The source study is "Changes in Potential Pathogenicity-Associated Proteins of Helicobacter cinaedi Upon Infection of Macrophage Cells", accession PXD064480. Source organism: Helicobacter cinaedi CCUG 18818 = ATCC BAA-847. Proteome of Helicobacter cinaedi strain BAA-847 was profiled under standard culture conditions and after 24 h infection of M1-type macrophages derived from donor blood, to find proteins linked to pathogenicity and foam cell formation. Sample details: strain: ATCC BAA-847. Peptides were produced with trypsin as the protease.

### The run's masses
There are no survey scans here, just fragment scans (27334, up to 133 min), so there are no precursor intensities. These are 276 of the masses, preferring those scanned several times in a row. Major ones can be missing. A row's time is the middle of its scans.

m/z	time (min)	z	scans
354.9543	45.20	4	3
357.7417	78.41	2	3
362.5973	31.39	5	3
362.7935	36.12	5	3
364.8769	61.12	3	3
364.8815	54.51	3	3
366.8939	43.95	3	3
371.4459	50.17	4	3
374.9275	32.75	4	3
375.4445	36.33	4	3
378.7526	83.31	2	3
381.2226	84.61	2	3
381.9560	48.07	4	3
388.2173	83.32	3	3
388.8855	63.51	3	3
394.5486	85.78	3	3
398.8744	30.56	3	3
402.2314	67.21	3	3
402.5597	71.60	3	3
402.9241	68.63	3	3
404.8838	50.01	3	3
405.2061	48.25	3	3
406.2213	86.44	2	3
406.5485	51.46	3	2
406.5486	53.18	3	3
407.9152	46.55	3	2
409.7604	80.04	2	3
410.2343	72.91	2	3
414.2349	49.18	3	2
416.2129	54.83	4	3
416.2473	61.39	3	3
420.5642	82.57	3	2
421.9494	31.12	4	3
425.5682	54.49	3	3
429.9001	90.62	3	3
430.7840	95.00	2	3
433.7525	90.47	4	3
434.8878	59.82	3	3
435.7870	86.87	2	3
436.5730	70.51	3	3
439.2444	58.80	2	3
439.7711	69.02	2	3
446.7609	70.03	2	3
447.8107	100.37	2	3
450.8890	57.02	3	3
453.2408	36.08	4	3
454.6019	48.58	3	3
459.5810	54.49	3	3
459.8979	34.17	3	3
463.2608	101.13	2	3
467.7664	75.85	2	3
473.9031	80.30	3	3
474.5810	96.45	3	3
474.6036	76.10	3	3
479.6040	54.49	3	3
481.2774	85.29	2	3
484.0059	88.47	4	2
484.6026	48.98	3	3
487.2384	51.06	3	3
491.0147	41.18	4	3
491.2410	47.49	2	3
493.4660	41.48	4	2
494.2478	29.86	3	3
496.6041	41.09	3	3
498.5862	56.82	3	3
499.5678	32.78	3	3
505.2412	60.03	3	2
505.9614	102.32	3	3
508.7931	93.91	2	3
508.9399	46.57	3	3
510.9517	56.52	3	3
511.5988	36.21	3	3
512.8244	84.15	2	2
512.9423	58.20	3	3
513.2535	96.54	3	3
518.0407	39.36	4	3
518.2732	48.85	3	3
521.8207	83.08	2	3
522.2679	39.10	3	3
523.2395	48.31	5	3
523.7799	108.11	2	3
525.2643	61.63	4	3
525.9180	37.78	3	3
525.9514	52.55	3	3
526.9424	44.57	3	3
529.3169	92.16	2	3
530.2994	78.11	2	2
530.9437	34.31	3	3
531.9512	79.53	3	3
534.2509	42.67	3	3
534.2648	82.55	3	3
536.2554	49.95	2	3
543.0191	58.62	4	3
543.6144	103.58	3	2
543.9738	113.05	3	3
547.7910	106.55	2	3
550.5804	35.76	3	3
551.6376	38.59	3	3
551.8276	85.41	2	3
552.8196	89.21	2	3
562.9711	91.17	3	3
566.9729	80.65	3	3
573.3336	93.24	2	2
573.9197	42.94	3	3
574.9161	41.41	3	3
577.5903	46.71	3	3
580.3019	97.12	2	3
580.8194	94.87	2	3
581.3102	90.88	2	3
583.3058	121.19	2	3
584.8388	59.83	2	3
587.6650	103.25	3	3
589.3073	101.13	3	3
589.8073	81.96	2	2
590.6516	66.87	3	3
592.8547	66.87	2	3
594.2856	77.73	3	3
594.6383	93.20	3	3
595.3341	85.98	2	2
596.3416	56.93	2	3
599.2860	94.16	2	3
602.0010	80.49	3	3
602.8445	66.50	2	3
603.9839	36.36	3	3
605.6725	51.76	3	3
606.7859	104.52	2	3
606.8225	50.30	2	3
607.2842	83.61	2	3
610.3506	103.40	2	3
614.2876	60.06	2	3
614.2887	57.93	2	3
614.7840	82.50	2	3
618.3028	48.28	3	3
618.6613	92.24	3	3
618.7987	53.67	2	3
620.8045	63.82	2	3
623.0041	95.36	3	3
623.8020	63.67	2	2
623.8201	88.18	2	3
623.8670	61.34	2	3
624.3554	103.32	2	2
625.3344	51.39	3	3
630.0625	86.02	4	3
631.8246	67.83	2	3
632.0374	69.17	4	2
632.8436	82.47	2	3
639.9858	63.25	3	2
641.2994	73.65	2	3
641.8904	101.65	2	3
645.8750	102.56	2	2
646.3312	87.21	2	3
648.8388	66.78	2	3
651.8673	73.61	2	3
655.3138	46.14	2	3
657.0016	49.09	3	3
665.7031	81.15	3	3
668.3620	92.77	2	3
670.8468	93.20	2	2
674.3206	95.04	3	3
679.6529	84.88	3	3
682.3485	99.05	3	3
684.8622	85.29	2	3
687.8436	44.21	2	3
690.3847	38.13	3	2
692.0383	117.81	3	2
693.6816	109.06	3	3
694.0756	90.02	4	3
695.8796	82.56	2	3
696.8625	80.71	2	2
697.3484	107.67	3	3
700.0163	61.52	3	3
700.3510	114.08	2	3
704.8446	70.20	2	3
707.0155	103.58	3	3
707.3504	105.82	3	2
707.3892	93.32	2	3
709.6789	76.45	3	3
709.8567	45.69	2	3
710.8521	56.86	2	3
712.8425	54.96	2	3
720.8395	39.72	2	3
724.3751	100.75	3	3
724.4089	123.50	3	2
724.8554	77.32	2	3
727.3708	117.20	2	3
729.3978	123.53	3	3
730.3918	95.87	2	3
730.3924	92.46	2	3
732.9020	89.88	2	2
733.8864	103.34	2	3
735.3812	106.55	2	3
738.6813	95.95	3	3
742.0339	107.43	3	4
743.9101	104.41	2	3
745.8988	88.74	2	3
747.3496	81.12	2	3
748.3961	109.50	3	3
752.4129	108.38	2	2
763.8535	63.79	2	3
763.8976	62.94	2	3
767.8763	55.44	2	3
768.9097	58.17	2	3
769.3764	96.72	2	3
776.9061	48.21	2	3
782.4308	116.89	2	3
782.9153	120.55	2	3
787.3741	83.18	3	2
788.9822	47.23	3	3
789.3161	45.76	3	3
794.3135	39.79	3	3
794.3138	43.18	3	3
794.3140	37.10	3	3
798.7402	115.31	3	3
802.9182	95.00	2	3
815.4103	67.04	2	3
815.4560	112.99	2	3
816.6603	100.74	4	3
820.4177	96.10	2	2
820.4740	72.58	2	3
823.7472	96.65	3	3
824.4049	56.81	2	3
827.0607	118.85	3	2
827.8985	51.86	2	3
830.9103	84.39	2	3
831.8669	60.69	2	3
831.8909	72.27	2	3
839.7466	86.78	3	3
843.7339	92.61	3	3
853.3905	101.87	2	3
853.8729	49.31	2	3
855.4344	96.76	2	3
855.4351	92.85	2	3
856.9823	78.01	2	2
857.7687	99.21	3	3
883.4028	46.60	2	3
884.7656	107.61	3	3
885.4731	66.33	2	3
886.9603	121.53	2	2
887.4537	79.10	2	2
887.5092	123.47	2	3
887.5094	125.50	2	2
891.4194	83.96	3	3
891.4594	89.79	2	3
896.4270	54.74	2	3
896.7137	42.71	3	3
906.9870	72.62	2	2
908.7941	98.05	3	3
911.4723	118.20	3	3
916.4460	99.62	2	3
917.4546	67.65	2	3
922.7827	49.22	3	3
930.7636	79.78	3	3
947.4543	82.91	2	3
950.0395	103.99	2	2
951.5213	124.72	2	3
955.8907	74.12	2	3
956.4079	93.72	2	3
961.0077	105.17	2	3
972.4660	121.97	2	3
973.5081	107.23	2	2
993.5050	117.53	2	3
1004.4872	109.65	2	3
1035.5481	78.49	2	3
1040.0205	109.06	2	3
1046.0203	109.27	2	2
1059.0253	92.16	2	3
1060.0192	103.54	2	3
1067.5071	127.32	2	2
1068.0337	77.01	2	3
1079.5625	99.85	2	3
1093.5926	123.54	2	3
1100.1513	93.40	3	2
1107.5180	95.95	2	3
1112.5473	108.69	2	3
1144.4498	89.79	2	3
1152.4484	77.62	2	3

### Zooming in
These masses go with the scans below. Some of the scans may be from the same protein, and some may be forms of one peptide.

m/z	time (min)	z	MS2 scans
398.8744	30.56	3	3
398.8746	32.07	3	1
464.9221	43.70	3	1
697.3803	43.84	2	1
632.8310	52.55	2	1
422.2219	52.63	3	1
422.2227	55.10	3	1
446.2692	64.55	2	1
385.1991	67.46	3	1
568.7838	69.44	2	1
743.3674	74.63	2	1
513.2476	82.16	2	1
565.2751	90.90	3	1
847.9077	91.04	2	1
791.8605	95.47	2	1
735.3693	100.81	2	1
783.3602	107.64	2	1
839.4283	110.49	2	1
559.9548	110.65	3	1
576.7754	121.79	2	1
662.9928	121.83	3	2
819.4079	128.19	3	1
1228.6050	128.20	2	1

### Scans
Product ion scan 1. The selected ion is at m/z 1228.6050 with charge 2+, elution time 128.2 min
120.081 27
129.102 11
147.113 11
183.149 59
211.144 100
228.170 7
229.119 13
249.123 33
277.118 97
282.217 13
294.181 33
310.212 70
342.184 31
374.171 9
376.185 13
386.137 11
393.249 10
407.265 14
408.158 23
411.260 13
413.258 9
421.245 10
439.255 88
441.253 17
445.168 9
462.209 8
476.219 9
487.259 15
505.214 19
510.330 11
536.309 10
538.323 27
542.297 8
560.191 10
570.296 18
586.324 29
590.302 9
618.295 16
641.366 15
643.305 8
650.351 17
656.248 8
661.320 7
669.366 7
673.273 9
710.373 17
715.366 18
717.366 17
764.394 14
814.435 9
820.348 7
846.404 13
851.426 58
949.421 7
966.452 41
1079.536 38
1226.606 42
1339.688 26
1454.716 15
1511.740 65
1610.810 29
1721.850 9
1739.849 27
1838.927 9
Sequences that fit:
1) FEMPLVEVGDLFLDSNNEIFK	very strong
Protein: Aspartate--tRNA(Asp/Asn) ligase (aspS, A0AAI8MMG7)
Identified fragments: y1 147.113, y2 294.181, y3 407.265, y4 536.309, y5 650.351, y6 764.394, y7 851.426, y8 966.452, y9 1079.536, y10 1226.606, y11 1339.688, y12 1454.716, y13 1511.740, y14 1610.810, y15 1739.849, y16 1838.927, b2 277.118, b3 408.158, b4 505.214, b5 618.295, b6 717.366, b7 846.404, y1-H2O 129.102, y8-NH3 949.421, y15-H2O 1721.850, a2 249.123, a5 590.302, internal PL-CO 183.149, internal PL 211.144, internal VE 229.119, internal PLV 310.212, internal MPL 342.184, internal DLF 376.185, internal PLVE 439.255, internal MPLV 441.253, internal SNNE 445.168, internal PLVEV 538.323, immonium F 120.081

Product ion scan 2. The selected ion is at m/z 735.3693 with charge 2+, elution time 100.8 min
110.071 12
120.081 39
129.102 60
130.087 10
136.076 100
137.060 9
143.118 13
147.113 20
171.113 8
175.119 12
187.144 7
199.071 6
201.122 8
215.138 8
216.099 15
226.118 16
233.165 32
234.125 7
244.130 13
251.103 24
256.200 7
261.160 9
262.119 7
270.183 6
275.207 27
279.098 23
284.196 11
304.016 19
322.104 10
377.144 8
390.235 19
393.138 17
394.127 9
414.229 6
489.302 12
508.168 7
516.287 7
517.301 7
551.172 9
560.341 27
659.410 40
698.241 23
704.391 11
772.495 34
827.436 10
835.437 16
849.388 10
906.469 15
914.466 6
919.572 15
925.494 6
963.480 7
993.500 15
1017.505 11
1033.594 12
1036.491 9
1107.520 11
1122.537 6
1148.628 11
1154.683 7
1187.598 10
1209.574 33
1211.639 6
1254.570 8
Sequences that fit:
1) FISESAMSELISR	very strong
Protein: Aspartate--tRNA(Asp/Asn) ligase (aspS, A0AAI8MMG7)
Identified fragments: y1 175.119, y6 704.391, y7 835.437, y8 906.469, y9 993.500, y10 1122.537, y11 1209.574, b2 261.160, a2 233.165, immonium F 120.081

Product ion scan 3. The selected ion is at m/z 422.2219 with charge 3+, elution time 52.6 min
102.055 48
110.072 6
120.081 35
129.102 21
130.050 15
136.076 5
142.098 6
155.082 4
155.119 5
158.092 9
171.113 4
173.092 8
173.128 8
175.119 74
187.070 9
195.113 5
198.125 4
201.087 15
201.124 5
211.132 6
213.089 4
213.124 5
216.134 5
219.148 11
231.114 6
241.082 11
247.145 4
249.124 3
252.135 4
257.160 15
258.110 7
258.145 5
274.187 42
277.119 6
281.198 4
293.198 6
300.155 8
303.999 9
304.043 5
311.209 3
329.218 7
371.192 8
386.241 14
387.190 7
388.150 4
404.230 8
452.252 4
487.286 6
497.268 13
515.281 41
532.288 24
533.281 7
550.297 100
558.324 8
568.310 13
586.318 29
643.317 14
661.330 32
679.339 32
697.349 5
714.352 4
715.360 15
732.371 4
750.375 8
Sequences that fit:
1) KSLGEAEEFVR	very strong
Protein: Aspartate--tRNA(Asp/Asn) ligase (aspS, A0AAI8MMG7)
Identified fragments: y1 175.119, y2 274.187, y3^2 211.132, y4 550.297, y5 679.339, y6 750.375, b2 216.134, b3 329.218, b4 386.241, b5 515.281, b5^2 258.145, b6 586.318, b7 715.360, y1-NH3 158.092, y2-NH3 257.160, y3-NH3 404.230, y4-H2O 532.288, y5-H2O 661.330, y6-H2O 732.371, b2-H2O 198.125, b3-H2O 311.209, b5-H2O 497.268, b6-H2O 568.310, b7-H2O 697.349, a5 487.286, a6 558.324, internal LG 171.113, internal EA-CO 173.092, internal SL-CO 173.128, internal GE 187.070, internal EA 201.087, internal SL 201.124, internal FV-CO 219.148, internal FV 247.145, internal EF-CO 249.124, internal GEA 258.110, internal EF 277.119, internal LGE 300.155, internal LGEA 371.192, immonium E 102.055, immonium F 120.081

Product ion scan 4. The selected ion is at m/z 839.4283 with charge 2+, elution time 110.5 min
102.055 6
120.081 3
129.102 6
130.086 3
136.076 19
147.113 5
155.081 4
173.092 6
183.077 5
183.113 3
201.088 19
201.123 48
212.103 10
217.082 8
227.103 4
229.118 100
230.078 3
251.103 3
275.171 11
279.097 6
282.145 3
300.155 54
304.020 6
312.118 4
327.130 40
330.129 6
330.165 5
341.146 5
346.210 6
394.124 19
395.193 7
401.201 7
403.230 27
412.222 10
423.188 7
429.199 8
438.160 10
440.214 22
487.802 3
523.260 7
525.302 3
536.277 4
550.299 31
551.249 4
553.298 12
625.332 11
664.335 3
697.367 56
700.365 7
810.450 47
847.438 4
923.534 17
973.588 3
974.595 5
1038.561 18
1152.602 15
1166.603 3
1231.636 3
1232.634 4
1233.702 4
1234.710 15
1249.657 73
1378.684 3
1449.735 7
Sequences that fit:
1) VEAEPNDIIFFGAGAK	very strong
Protein: Aspartate--tRNA(Asp/Asn) ligase (aspS, A0AAI8MMG7)
Identified fragments: y1 147.113, y3 275.171, y4 346.210, y5 403.230, y6 550.299, y7 697.367, y8 810.450, y9 923.534, y10 1038.561, y11 1152.602, y12 1249.657, y12^2 625.332, y14 1449.735, b2 229.118, b3 300.155, b4 429.199, y1-H2O 129.102, y1-NH3 130.086, y12-H2O 1231.636, y12-NH3 1232.634, b3-H2O 282.145, a2 201.123, a4 401.201, internal EA-CO 173.092, internal EA-H2O 183.077, internal EA 201.088, internal PN 212.103, internal EP 227.103, internal ND 230.078, internal EAE-H2O 312.118, internal PND 327.130, internal EAE 330.129, internal EPN 341.146, internal PNDI 440.214, internal PNDII 553.298, internal PNDIIF 700.365, immonium E 102.055, immonium F 120.081

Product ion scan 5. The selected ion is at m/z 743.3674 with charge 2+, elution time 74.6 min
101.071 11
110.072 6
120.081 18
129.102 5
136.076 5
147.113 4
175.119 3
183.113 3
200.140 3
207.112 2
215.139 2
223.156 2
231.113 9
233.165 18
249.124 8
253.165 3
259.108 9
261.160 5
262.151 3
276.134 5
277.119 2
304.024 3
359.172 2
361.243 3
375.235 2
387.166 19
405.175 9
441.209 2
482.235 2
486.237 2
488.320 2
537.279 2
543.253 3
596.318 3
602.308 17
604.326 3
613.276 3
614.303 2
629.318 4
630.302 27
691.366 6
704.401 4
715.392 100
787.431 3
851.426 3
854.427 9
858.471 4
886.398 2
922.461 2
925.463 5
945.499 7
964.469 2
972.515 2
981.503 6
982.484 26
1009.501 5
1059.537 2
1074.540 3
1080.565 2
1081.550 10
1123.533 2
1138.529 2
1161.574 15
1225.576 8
Compared with scan 2, this peptide measures about 16.00 Da heavier. Shared peaks include that scan's b2, y1 and y6. Shifted by that mass: that scan's y7 to 851.426, y8 to 922.461, y9 to 1009.501, y11 to 1225.576.
Sequences that fit:
1) FISESAM(ox)SELISR	very strong
Protein: Aspartate--tRNA(Asp/Asn) ligase (aspS, A0AAI8MMG7)
Identified fragments: y1 175.119, y2 262.151, y3 375.235, y4 488.320, y6 704.401, y7 851.426, y8 922.461, y9 1009.501, y11 1225.576, b2 261.160, y7-CH4SO 787.431, y8-CH4SO 858.471, y9-CH4SO 945.499, y10-CH4SO 1074.540, y11-CH4SO 1161.574, a2 233.165, immonium F 120.081

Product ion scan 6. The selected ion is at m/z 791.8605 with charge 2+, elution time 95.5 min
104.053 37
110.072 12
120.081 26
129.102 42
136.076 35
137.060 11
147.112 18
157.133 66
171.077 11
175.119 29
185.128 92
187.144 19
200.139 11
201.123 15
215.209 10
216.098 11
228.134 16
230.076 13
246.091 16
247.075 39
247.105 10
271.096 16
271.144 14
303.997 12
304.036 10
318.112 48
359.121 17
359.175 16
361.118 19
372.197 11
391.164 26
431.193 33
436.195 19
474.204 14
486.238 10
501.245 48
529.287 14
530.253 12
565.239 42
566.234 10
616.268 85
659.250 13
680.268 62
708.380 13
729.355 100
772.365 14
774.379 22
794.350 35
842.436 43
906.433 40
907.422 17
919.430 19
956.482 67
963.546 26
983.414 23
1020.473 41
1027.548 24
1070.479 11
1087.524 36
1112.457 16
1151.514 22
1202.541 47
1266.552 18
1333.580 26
Sequences that fit:
1) IAMDMNLIDENM(ox)R picked at isotope +1	very strong
Protein: Aspartate--tRNA(Asp/Asn) ligase (aspS, A0AAI8MMG7)
Identified fragments: y1 175.119, y3 436.195, y4 565.239, y5 680.268, y7 906.433, y8 1020.473, y9 1151.514, y10 1266.552, b2 185.128, b4 431.193, y3-CH4SO 372.197, y5-CH4SO 616.268, y6-CH4SO 729.355, y7-CH4SO 842.436, y8-CH4SO 956.482, y9-CH4SO 1087.524, y10-CH4SO 1202.541, y11-CH4SO 1333.580, b6-NH3 659.250, a2 157.133, internal AMD 318.112, internal DEN 359.121, internal MNL 359.175, internal DMN 361.118, internal DMNL 474.204, immonium M 104.053

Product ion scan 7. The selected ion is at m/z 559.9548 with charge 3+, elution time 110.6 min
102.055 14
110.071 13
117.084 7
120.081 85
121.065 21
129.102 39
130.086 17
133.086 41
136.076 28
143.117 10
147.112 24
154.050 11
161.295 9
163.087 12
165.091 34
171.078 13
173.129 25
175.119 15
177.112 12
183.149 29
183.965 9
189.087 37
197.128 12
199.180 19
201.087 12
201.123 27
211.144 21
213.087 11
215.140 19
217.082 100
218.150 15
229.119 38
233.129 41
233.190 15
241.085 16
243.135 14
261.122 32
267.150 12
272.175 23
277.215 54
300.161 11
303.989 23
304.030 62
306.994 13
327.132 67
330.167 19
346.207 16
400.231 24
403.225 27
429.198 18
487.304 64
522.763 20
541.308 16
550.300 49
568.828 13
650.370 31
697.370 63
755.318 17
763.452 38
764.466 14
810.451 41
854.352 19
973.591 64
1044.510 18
The same neutral mass as scan 4, at another charge and at about the same time. The peaks in common include scan 4's b3, b4, y1, y4, y5, y6, y7 and y8.
Sequences that fit:
1) VEAEPNDIIFFGAGAK	very strong
Protein: Aspartate--tRNA(Asp/Asn) ligase (aspS, A0AAI8MMG7)
Identified fragments: y1 147.112, y2 218.150, y4 346.207, y5 403.225, y6 550.300, y7 697.370, y8 810.451, b2 229.119, b3 300.161, b4 429.198, b7 755.318, y1-H2O 129.102, y1-NH3 130.086, a2 201.123, internal PND 327.132, immonium E 102.055, immonium F 120.081
Probable co-eluting peptide: SEILPYPILHLPQR/3 at m/z 559.32, with y1 175.119, b2 217.082, b3 330.167, y3 400.231, y5 650.370, y8 973.591

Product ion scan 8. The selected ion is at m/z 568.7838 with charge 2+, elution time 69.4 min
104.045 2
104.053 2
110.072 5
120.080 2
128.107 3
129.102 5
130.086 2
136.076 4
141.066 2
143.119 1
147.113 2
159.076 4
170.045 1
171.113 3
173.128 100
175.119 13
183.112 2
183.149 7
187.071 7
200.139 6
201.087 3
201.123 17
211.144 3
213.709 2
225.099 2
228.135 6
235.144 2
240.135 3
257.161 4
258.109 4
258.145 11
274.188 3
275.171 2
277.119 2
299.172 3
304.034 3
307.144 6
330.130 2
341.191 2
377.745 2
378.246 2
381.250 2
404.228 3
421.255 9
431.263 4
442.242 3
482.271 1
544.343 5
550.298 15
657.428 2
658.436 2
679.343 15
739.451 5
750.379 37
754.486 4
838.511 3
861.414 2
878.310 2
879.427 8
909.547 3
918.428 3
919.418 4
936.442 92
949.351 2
Relative to scan 3, this peptide measures about 128.09 Da lighter. Shared peaks include that scan's y1, y2, y4, y5 and y6. Moved by the same mass: that scan's b3 to 201.123 (b2 here), b4 to 258.145 (b3 here).
Sequences that fit:
1) SLGEAEEFVR	very strong
Protein: Aspartate--tRNA(Asp/Asn) ligase (aspS, A0AAI8MMG7)
Identified fragments: y1 175.119, y2 274.188, y3 421.255, y4 550.298, y5 679.343, y6 750.379, y7 879.427, y8 936.442, b2 201.123, b3 258.145, y2-NH3 257.161, y3-NH3 404.228, y7-H2O 861.414, y8-H2O 918.428, y8-NH3 919.418, b2-H2O 183.112, b3-H2O 240.135, a2 173.128, internal LG-CO 143.119, internal GE-CO 159.076, internal LG 171.113, internal GE 187.071, internal EA 201.087, internal GEA 258.109, internal EF 277.119, internal EAE 330.130, immonium F 120.080
Probable co-eluting peptide: NLAVALITHGK/2 at m/z 568.84, with y1 147.113, b2 228.135, b3 299.172, y3 341.191, y4 442.242, y7 739.451, y8 838.511, y9 909.547

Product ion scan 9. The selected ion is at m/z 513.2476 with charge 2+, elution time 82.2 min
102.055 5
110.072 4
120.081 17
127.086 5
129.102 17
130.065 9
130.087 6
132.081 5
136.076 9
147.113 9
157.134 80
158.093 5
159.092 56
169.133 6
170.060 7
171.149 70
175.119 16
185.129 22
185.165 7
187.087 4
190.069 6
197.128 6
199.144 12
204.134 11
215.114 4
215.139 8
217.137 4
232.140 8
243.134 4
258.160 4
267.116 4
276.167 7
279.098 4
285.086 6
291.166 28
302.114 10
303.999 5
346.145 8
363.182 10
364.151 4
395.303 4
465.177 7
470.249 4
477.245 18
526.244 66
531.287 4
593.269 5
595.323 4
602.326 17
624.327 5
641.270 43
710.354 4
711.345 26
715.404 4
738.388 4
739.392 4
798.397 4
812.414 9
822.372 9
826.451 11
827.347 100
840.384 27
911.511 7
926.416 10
Sequences that fit:
1) VVWDYMGR	very strong
Protein: Aspartate--tRNA(Asp/Asn) ligase (aspS, A0AAI8MMG7)
Identified fragments: y1 175.119, y2 232.140, y3 363.182, y4 526.244, y5 641.270, y6 827.347, y7 926.416, b2 199.144, y1-NH3 158.093, y2-NH3 215.114, a2 171.149, internal DY 279.098, internal WD 302.114, internal WDY 465.177, immonium Y 136.076, immonium W 159.092
Probable co-eluting peptide: ALESFWSGK/2 at m/z 512.76, with y1 147.113, b2 185.129, y2 204.134, y3 291.166, y4 477.245, y6 711.345, y7 840.384

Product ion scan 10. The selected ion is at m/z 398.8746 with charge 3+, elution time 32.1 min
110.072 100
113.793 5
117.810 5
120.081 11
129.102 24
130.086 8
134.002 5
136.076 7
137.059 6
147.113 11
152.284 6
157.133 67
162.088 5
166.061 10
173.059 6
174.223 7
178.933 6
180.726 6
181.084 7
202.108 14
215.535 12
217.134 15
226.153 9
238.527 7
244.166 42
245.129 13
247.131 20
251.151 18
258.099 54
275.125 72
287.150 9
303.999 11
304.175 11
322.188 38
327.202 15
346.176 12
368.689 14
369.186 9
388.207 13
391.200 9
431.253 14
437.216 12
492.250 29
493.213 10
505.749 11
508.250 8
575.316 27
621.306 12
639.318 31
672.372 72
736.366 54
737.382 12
Sequences that fit:
1) ALHHPFTM(ox)PK	very strong
Protein: Aspartate--tRNA(Asp/Asn) ligase (aspS, A0AAI8MMG7)
Identified fragments: y1 147.113, y2 244.166, y3 391.200, y4 492.250, y5 639.318, y6 736.366, y6^2 368.689, y7^2 437.216, y8^2 505.749, b3 322.188, y1-H2O 129.102, y1-NH3 130.086, y3-CH4SO 327.202, y5-CH4SO 575.316, y5-H2O 621.306, y6-CH4SO 672.372, b3-H2O 304.175, a2 157.133, internal PF-CO 217.134, internal PF 245.129, internal HH-CO 247.131, internal LH 251.151, internal HH 275.125, internal PFT 346.176, internal LHH 388.207, internal PFTM(ox) 493.213, immonium H 110.072, immonium F 120.081

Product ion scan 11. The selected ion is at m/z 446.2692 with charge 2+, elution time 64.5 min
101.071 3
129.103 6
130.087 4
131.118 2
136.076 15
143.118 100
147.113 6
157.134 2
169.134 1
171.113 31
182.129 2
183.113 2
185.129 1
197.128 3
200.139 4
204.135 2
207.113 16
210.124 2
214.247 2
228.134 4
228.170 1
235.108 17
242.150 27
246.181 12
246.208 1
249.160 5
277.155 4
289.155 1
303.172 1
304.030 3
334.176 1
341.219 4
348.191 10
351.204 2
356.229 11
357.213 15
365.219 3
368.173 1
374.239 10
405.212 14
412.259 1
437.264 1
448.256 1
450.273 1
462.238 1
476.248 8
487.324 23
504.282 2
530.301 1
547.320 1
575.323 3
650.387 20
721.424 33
Sequences that fit:
1) GLAYIQVK	very strong
Protein: Aspartate--tRNA(Asp/Asn) ligase (aspS, A0AAI8MMG7)
Identified fragments: y1 147.113, y2 246.181, y3 374.239, y4 487.324, y5 650.387, y6 721.424, b2 171.113, b3 242.150, b4 405.212, y1-H2O 129.103, y1-NH3 130.087, y2-H2O 228.170, y3-H2O 356.229, y3-NH3 357.213, a2 143.118, p-H2O^2 437.264, internal LA-CO 157.134, internal LA 185.129, internal QV-CO 200.139, internal AY-CO 207.113, internal QV 228.134, internal AY 235.108, internal YI-CO 249.160, internal YI 277.155, internal IQV 341.219, internal LAY 348.191, internal AYIQ 476.248, internal YIQV 504.282, immonium Q 101.071, immonium Y 136.076

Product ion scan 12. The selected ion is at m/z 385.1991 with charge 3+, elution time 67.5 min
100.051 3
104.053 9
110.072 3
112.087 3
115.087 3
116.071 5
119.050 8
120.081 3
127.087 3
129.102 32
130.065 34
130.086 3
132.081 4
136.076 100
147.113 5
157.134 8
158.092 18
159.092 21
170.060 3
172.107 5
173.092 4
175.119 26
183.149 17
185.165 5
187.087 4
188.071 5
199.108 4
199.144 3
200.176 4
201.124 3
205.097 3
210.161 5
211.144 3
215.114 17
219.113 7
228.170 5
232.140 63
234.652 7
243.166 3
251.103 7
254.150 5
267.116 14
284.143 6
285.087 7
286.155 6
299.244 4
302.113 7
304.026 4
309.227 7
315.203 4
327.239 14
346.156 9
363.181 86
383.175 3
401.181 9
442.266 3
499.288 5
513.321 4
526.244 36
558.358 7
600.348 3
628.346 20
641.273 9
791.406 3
Relative to scan 9, this peptide measures about 128.09 Da heavier. The peaks in common include that scan's y1, y2, y3, y4 and y5. Moved by the same mass: scan 9's b2 to 327.239 (b3 here).
Sequences that fit:
1) KVVWDYMGR	very strong
Protein: Aspartate--tRNA(Asp/Asn) ligase (aspS, A0AAI8MMG7)
Identified fragments: y1 175.119, y2 232.140, y3 363.181, y4 526.244, y5 641.273, b2 228.170, b3 327.239, b4 513.321, b5 628.346, b6 791.406, y1-NH3 158.092, y2-NH3 215.114, y3-NH3 346.156, b2-H2O 210.161, b2-NH3 211.144, b3-H2O 309.227, a2 200.176, a3 299.244, a5 600.348, internal VV 199.144, internal VW 286.155, internal WD 302.113, internal VWD 401.181, immonium M 104.053, immonium R-NH3 112.087, immonium Y 136.076, immonium W 159.092

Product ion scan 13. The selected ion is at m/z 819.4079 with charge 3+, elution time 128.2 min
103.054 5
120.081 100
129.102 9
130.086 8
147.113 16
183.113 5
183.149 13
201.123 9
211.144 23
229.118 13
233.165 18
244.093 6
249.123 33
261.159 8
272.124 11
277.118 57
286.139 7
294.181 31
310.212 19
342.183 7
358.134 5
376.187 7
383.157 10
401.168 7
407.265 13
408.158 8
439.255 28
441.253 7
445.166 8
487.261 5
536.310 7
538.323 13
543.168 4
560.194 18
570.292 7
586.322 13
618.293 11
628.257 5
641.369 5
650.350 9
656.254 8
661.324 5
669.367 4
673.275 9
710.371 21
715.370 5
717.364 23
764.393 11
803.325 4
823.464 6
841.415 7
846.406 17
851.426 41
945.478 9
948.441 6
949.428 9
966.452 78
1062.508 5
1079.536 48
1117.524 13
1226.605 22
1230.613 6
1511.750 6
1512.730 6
Same neutral mass as scan 1, at another charge and at about the same time. The peaks in common include that scan's y4, y5, y6, y7, y8, y9, y10 and y13.
Sequences that fit:
1) FEMPLVEVGDLFLDSNNEIFK	very strong
Protein: Aspartate--tRNA(Asp/Asn) ligase (aspS, A0AAI8MMG7)
Identified fragments: y1 147.113, y2 294.181, y3 407.265, y4 536.310, y5 650.350, y6 764.393, y7 851.426, y8 966.452, y9 1079.536, y10 1226.605, y13 1511.750, b2 277.118, b3 408.158, b5 618.293, b6 717.364, b7 846.406, b8 945.478, b10 1117.524, b11 1230.613, y1-H2O 129.102, y1-NH3 130.086, y8-H2O 948.441, y8-NH3 949.428, y9-NH3 1062.508, a2 249.123, internal PL-CO 183.149, internal VE-CO 201.123, internal PL 211.144, internal VE 229.118, internal LF-CO 233.165, internal NE 244.093, internal LF 261.159, internal VGD 272.124, internal EVG 286.139, internal PLV 310.212, internal MPL 342.183, internal NNE 358.134, internal DLF 376.187, internal EVGD 401.168, internal PLVE 439.255, internal MPLV 441.253, internal SNNE 445.166, internal PLVEV 538.323, immonium F 120.081

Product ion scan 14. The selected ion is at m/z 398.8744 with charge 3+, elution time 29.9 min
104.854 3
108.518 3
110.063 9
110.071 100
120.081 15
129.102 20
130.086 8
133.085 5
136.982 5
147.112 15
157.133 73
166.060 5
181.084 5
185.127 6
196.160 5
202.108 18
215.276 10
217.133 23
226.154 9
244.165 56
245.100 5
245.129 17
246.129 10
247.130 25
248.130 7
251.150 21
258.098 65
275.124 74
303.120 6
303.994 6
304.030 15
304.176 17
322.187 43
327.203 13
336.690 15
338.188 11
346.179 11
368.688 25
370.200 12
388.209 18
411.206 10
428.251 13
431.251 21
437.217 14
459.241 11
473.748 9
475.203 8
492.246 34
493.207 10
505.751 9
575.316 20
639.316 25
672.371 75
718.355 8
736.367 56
Same precursor as scan 10, but 2 min earlier. Recurring here: scan 10's y1, y2, y4, y5, y6, y6^2, y7^2 and y8^2.
Sequences that fit:
1) ALHHPFTM(ox)PK	very strong
Protein: Aspartate--tRNA(Asp/Asn) ligase (aspS, A0AAI8MMG7)
Identified fragments: y1 147.112, y2 244.165, y4 492.246, y5 639.316, y6 736.367, y6^2 368.688, y7^2 437.217, y8^2 505.751, b2 185.127, b3 322.187, b4 459.241, y1-H2O 129.102, y1-NH3 130.086, y2-H2O 226.154, y3-CH4SO 327.203, y4-CH4SO 428.251, y5-CH4SO 575.316, y6-CH4SO 672.371, y6-H2O 718.355, y6-CH4SO^2 336.690, y8-CH4SO^2 473.748, b3-H2O 304.176, a2 157.133, a4 431.251, internal PF-CO 217.133, internal PF 245.129, internal HH-CO 247.130, internal LH 251.150, internal HH 275.124, internal LHH 388.209, internal PFTM(ox) 493.207, immonium H 110.071, immonium F 120.081

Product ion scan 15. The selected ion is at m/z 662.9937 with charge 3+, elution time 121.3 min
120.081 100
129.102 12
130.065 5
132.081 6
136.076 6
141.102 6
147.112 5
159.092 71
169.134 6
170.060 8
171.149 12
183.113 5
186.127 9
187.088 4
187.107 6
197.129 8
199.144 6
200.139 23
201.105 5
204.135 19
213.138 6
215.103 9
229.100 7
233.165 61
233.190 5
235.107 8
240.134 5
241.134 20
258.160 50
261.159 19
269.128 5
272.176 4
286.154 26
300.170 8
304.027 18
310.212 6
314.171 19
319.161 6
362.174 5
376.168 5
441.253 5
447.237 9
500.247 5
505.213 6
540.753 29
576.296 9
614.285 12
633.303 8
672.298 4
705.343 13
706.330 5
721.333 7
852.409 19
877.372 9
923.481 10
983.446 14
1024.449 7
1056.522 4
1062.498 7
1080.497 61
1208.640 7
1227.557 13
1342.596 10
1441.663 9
Sequences that fit:
1) FLWVVDFPMFEKEDGK	very strong
Protein: Aspartate--tRNA(Asp/Asn) ligase (aspS, A0AAI8MMG7)
Identified fragments: y1 147.112, y2 204.135, y3 319.161, y5 576.296, y6 705.343, y7 852.409, y8 983.446, y9 1080.497, y9^2 540.753, y10 1227.557, y10^2 614.285, y11 1342.596, y12 1441.663, y12^2 721.333, b2 261.159, b3 447.237, y1-H2O 129.102, y2-NH3 187.107, y9-H2O 1062.498, a2 233.165, internal VV-CO 171.149, internal VV 199.144, internal PM-CO 201.105, internal VD 215.103, internal PM 229.100, internal WV-CO 258.160, internal LW-CO 272.176, internal WV 286.154, internal LW 300.170, internal VVD 314.171, internal FPM 376.168, internal WVVD 500.247, internal PMFE 505.213, internal PMFEK 633.303, immonium F 120.081, immonium W 159.092

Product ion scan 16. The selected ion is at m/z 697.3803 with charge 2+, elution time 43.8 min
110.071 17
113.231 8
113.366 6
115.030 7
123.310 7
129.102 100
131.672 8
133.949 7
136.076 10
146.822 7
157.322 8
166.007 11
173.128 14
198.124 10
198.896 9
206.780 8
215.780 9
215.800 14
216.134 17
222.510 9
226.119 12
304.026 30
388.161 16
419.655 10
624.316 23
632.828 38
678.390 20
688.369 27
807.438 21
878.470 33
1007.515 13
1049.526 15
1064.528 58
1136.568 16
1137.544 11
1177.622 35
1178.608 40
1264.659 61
Sequences that fit:
1) KSLGEAEEFVRK picked at isotope +1	very strong
Protein: Aspartate--tRNA(Asp/Asn) ligase (aspS, A0AAI8MMG7)
Identified fragments: y5 678.390, y6 807.438, y7 878.470, y8 1007.515, y9 1064.528, y10 1177.622, y11 1264.659, y11^2 632.828, b2 216.134, y1-H2O 129.102, y11-NH3^2 624.316, b2-H2O 198.124, p-NH3^2 688.369

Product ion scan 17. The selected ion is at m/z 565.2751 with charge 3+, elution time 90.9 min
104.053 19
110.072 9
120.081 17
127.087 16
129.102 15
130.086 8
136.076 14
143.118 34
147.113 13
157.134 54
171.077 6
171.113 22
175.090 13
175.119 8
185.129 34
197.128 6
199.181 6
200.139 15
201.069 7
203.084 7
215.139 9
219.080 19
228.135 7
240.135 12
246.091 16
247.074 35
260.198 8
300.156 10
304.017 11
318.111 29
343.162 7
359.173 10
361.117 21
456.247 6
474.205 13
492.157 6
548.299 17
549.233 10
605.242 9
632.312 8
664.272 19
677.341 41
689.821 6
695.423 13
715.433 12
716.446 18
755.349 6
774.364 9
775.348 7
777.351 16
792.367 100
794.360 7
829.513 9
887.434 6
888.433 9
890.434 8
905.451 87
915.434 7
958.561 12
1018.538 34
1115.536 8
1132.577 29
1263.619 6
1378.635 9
Sequences that fit:
1) IAMDMNLIDENMRK	very strong
Protein: Aspartate--tRNA(Asp/Asn) ligase (aspS, A0AAI8MMG7)
Identified fragments: y1 147.113, y4 548.299, y5 677.341, y6 792.367, y7 905.451, y8 1018.538, y9 1132.577, y10 1263.619, y10^2 632.312, y11 1378.635, y11^2 689.821, y12^2 755.349, b2 185.129, y1-H2O 129.102, y1-NH3 130.086, y7-H2O 887.434, a2 157.134, internal AM-CO 175.090, internal NL-CO 200.139, internal AM 203.084, internal MD-CO 219.080, internal NL 228.135, internal MN 246.091, internal MD 247.074, internal AMD 318.111, internal MNL 359.173, internal DMN 361.117, internal NLID 456.247, internal DMNL 474.205, internal MDMN 492.157, immonium M 104.053

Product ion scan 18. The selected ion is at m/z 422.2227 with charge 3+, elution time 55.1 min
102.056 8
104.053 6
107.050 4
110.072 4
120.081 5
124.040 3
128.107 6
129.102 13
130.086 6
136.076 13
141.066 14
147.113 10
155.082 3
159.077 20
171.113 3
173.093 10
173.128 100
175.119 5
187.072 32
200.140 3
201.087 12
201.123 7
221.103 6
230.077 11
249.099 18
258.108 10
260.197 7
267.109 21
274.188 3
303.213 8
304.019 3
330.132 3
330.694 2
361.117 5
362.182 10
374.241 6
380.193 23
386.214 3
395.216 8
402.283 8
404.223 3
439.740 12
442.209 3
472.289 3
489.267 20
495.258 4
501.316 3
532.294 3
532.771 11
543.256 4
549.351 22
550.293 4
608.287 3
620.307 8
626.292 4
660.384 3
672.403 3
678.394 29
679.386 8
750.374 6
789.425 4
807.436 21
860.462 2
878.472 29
Relative to scan 8, the neutral mass is about 128.09 Da heavier. The peaks in common include that scan's b2. Moved by the same mass: scan 8's y1 to 303.213 (y2 here), y2 to 402.283 (y3 here), y3 to 549.351 (y4 here), y4 to 678.394 (y5 here), y5 to 807.436 (y6 here).
Sequences that fit:
1) SLGEAEEFVRK	very strong
Protein: Aspartate--tRNA(Asp/Asn) ligase (aspS, A0AAI8MMG7)
Identified fragments: y1 147.113, y2 303.213, y3 402.283, y4 549.351, y5 678.394, y6 807.436, y6^2 404.223, y7 878.472, y7^2 439.740, y9^2 532.771, b2 201.123, y1-H2O 129.102, y1-NH3 130.086, y5-H2O 660.384, y5-H2O^2 330.694, y6-H2O 789.425, y6-H2O^2 395.216, y7-H2O 860.462, y8-H2O^2 495.258, a2 173.128, internal GE-CO 159.077, internal LG 171.113, internal EA-CO 173.093, internal GE 187.072, internal EA 201.087, internal GEA 258.108, internal EAE 330.132, immonium E 102.056, immonium F 120.081
Probable co-eluting peptide: EHLYTMDNLK/3 at m/z 421.87, with y2 260.197, b2 267.109, y3 374.241, b3 380.193, y4 489.267, b4 543.256, y5 620.307

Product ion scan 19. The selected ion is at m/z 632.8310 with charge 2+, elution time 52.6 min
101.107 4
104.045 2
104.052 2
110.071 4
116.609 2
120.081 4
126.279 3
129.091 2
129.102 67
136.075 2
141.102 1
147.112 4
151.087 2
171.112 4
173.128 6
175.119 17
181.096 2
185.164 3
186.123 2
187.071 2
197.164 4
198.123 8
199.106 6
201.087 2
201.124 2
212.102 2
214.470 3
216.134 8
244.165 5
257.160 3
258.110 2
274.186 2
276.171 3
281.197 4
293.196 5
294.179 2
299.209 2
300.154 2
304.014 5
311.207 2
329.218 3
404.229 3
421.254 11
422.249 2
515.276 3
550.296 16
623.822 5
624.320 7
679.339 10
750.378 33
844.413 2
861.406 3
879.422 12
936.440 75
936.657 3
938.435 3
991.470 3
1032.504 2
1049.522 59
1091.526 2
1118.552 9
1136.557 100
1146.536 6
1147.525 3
Same neutral mass as scan 3, at another charge and at about the same time. The peaks in common include scan 3's b2, b3, b5, y1, y2, y4, y5 and y6.
Sequences that fit:
1) KSLGEAEEFVR	very strong
Protein: Aspartate--tRNA(Asp/Asn) ligase (aspS, A0AAI8MMG7)
Identified fragments: y1 175.119, y2 274.186, y3 421.254, y4 550.296, y5 679.339, y6 750.378, y7 879.422, y8 936.440, y9 1049.522, y10 1136.557, b2 216.134, b3 329.218, b5 515.276, b9 991.470, y2-NH3 257.160, y3-NH3 404.229, y7-H2O 861.406, y9-NH3 1032.504, y10-H2O 1118.552, b2-H2O 198.123, b2-NH3 199.106, b3-H2O 311.207, a1 101.107, p-H2O^2 623.822, p-NH3^2 624.320, internal LG 171.112, internal SL-CO 173.128, internal GE 187.071, internal EA 201.087, internal SL 201.124, internal GEA 258.110, internal LGE 300.154, immonium F 120.081

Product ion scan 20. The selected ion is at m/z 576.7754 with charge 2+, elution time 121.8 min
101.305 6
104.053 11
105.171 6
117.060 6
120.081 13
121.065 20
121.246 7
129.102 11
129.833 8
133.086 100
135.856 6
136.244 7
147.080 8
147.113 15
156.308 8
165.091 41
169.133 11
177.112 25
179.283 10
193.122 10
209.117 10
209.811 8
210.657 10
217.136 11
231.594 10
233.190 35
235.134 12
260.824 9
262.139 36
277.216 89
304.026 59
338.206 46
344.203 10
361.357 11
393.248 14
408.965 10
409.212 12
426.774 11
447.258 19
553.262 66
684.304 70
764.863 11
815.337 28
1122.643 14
Sequences that fit:
1) (pyro)-QLLMMSGFDK	very strong
Protein: Aspartate--tRNA(Asp/Asn) ligase (aspS, A0AAI8MMG7)
Identified fragments: y1 147.113, y2 262.139, y3 409.212, y5 553.262, y6 684.304, y7 815.337, b3 338.206, y1-H2O 129.102, immonium M 104.053, immonium F 120.081

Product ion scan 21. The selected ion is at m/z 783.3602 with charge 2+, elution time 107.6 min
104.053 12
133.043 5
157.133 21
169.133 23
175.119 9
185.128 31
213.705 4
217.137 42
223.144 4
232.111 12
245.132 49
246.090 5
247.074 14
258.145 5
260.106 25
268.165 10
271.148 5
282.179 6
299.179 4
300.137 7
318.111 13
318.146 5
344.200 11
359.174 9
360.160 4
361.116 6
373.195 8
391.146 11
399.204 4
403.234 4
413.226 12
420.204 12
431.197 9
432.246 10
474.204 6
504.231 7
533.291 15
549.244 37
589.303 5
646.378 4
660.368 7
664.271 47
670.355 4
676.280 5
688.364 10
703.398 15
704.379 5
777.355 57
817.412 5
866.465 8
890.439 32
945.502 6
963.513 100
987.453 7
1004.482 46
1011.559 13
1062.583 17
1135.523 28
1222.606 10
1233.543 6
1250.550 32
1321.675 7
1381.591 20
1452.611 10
Relative to scan 17, the neutral mass is about 128.10 Da lighter. The peaks in common include that scan's b2. Moved by the same mass: that scan's y4 to 420.204 (y3 here), y5 to 549.244 (y4 here), y6 to 664.271 (y5 here), y7 to 777.355 (y6 here), y8 to 890.439 (y7 here).
Sequences that fit:
1) IAMDMNLIDENMR	very strong
Protein: Aspartate--tRNA(Asp/Asn) ligase (aspS, A0AAI8MMG7)
Identified fragments: y1 175.119, y3 420.204, y4 549.244, y5 664.271, y6 777.355, y7 890.439, y8 1004.482, y9 1135.523, y10 1250.550, y11 1381.591, b2 185.128, b4 431.197, b6 676.280, y8-NH3 987.453, a2 157.133, internal MN 246.090, internal MD 247.074, internal AMD 318.111, internal MNL 359.174, internal DMN 361.116, internal DMNL 474.204, immonium M 104.053
Probable co-eluting peptide: IMVC(cam)VPYGLTGVEK/2 at m/z 783.41, with b2 245.132, b3 344.200, y4 432.246, b4 504.231, y5 533.291, y6 646.378, y7 703.398, y8 866.465, y9 963.513, y10 1062.583, y11 1222.606, y12 1321.675

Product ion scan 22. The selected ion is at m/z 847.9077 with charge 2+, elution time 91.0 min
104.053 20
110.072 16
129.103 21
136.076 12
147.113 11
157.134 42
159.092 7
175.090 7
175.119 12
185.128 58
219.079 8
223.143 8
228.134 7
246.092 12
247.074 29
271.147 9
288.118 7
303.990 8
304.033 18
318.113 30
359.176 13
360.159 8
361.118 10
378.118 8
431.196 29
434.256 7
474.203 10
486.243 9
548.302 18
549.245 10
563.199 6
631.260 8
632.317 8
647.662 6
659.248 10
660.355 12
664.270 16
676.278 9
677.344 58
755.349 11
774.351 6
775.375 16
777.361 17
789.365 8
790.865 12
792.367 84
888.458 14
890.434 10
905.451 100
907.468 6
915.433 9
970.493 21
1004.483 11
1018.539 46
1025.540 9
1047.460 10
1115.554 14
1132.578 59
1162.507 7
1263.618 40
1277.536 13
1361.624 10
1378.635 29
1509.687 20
Sequences that fit:
1) IAMDMNLIDENMRK picked at isotope +1	very strong
Protein: Aspartate--tRNA(Asp/Asn) ligase (aspS, A0AAI8MMG7)
Identified fragments: y1 147.113, y3 434.256, y4 548.302, y5 677.344, y6 792.367, y7 905.451, y8 1018.539, y9 1132.578, y10 1263.618, y10^2 632.317, y11 1378.635, y12 1509.687, y12^2 755.349, y13^2 790.865, b2 185.128, b4 431.196, b6 676.278, b7 789.365, b13^2 774.351, y1-H2O 129.103, y9-NH3 1115.554, y11-NH3 1361.624, b6-NH3 659.248, a2 157.134, internal MD-CO 219.079, internal NL 228.134, internal MN 246.092, internal MD 247.074, internal AMD 318.113, internal MNL 359.176, internal DMN 361.118, internal MDM 378.118, internal DMNL 474.203, immonium M 104.053

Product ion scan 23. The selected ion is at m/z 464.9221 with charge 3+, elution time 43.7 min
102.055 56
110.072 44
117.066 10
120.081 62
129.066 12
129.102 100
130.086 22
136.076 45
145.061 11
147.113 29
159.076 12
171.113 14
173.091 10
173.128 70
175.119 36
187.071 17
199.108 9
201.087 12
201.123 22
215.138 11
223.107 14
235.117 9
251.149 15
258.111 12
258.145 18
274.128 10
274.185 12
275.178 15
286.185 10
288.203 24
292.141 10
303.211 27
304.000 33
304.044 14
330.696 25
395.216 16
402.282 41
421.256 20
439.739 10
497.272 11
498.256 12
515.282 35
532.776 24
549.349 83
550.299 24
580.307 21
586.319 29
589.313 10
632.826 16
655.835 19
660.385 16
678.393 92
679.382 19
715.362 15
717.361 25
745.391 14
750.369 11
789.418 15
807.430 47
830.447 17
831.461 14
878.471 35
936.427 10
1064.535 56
Relative to scan 19, the neutral mass is about 128.10 Da heavier. Recurring here: that scan's b5. Shifted by that mass: scan 19's y1 to 303.211 (y2 here), y2 to 402.282 (y3 here), y3 to 549.349 (y4 here), y4 to 678.393 (y5 here), y5 to 807.430 (y6 here).
Sequences that fit:
1) KSLGEAEEFVRK	very strong
Protein: Aspartate--tRNA(Asp/Asn) ligase (aspS, A0AAI8MMG7)
Identified fragments: y1 147.113, y2 303.211, y3 402.282, y4 549.349, y4^2 275.178, y5 678.393, y6 807.430, y7 878.471, y7^2 439.739, y9 1064.535, y9^2 532.776, y10^2 589.313, y11^2 632.826, b5 515.282, b5^2 258.145, b6 586.319, b7 715.362, y1-H2O 129.102, y1-NH3 130.086, y2-NH3 286.185, y5-H2O 660.385, y5-H2O^2 330.696, y6-H2O 789.418, y6-H2O^2 395.216, y10-H2O^2 580.307, b2-NH3 199.108, b5-H2O 497.272, b5-NH3 498.256, internal GE-CO 159.076, internal LG 171.113, internal EA-CO 173.091, internal SL-CO 173.128, internal GE 187.071, internal EA 201.087, internal SL 201.123, immonium E 102.055, immonium F 120.081

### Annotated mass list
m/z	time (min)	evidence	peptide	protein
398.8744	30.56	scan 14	ALHHPFTM(ox)PK	aspS
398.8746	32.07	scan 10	ALHHPFTM(ox)PK	aspS
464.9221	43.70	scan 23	KSLGEAEEFVRK	aspS
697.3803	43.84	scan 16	KSLGEAEEFVRK picked at isotope +1	aspS
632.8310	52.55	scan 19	KSLGEAEEFVR	aspS
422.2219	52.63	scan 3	KSLGEAEEFVR	aspS
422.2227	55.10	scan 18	SLGEAEEFVRK	aspS
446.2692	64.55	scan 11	GLAYIQVK	aspS
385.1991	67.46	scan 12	KVVWDYMGR	aspS
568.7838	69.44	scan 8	SLGEAEEFVR	aspS
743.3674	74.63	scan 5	FISESAM(ox)SELISR	aspS
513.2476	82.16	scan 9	VVWDYMGR	aspS
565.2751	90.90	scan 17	IAMDMNLIDENMRK	aspS
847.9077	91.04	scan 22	IAMDMNLIDENMRK picked at isotope +1	aspS
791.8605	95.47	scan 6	IAMDMNLIDENM(ox)R picked at isotope +1	aspS
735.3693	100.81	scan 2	FISESAMSELISR	aspS
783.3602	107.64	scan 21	IAMDMNLIDENMR	aspS
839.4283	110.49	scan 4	VEAEPNDIIFFGAGAK	aspS
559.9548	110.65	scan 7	VEAEPNDIIFFGAGAK	aspS
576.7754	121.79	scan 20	(pyro)-QLLMMSGFDK	aspS
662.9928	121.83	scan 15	FLWVVDFPMFEKEDGK	aspS
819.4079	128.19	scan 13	FEMPLVEVGDLFLDSNNEIFK	aspS
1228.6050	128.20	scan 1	FEMPLVEVGDLFLDSNNEIFK	aspS

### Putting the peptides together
- Scans 1, 2, 3, 4, 5, 6, 7, 8, 9, 10, 11, 12, 13, 14, 15, 16, 17, 18, 19, 20, 21, 22 and 23: 15 peptides of Aspartate--tRNA(Asp/Asn) ligase (aspS, A0AAI8MMG7). These scans cover residues 200-209, 289-309, 335-346, 351-358, 369-406, 411-440 and 443-452 of its 579 residues.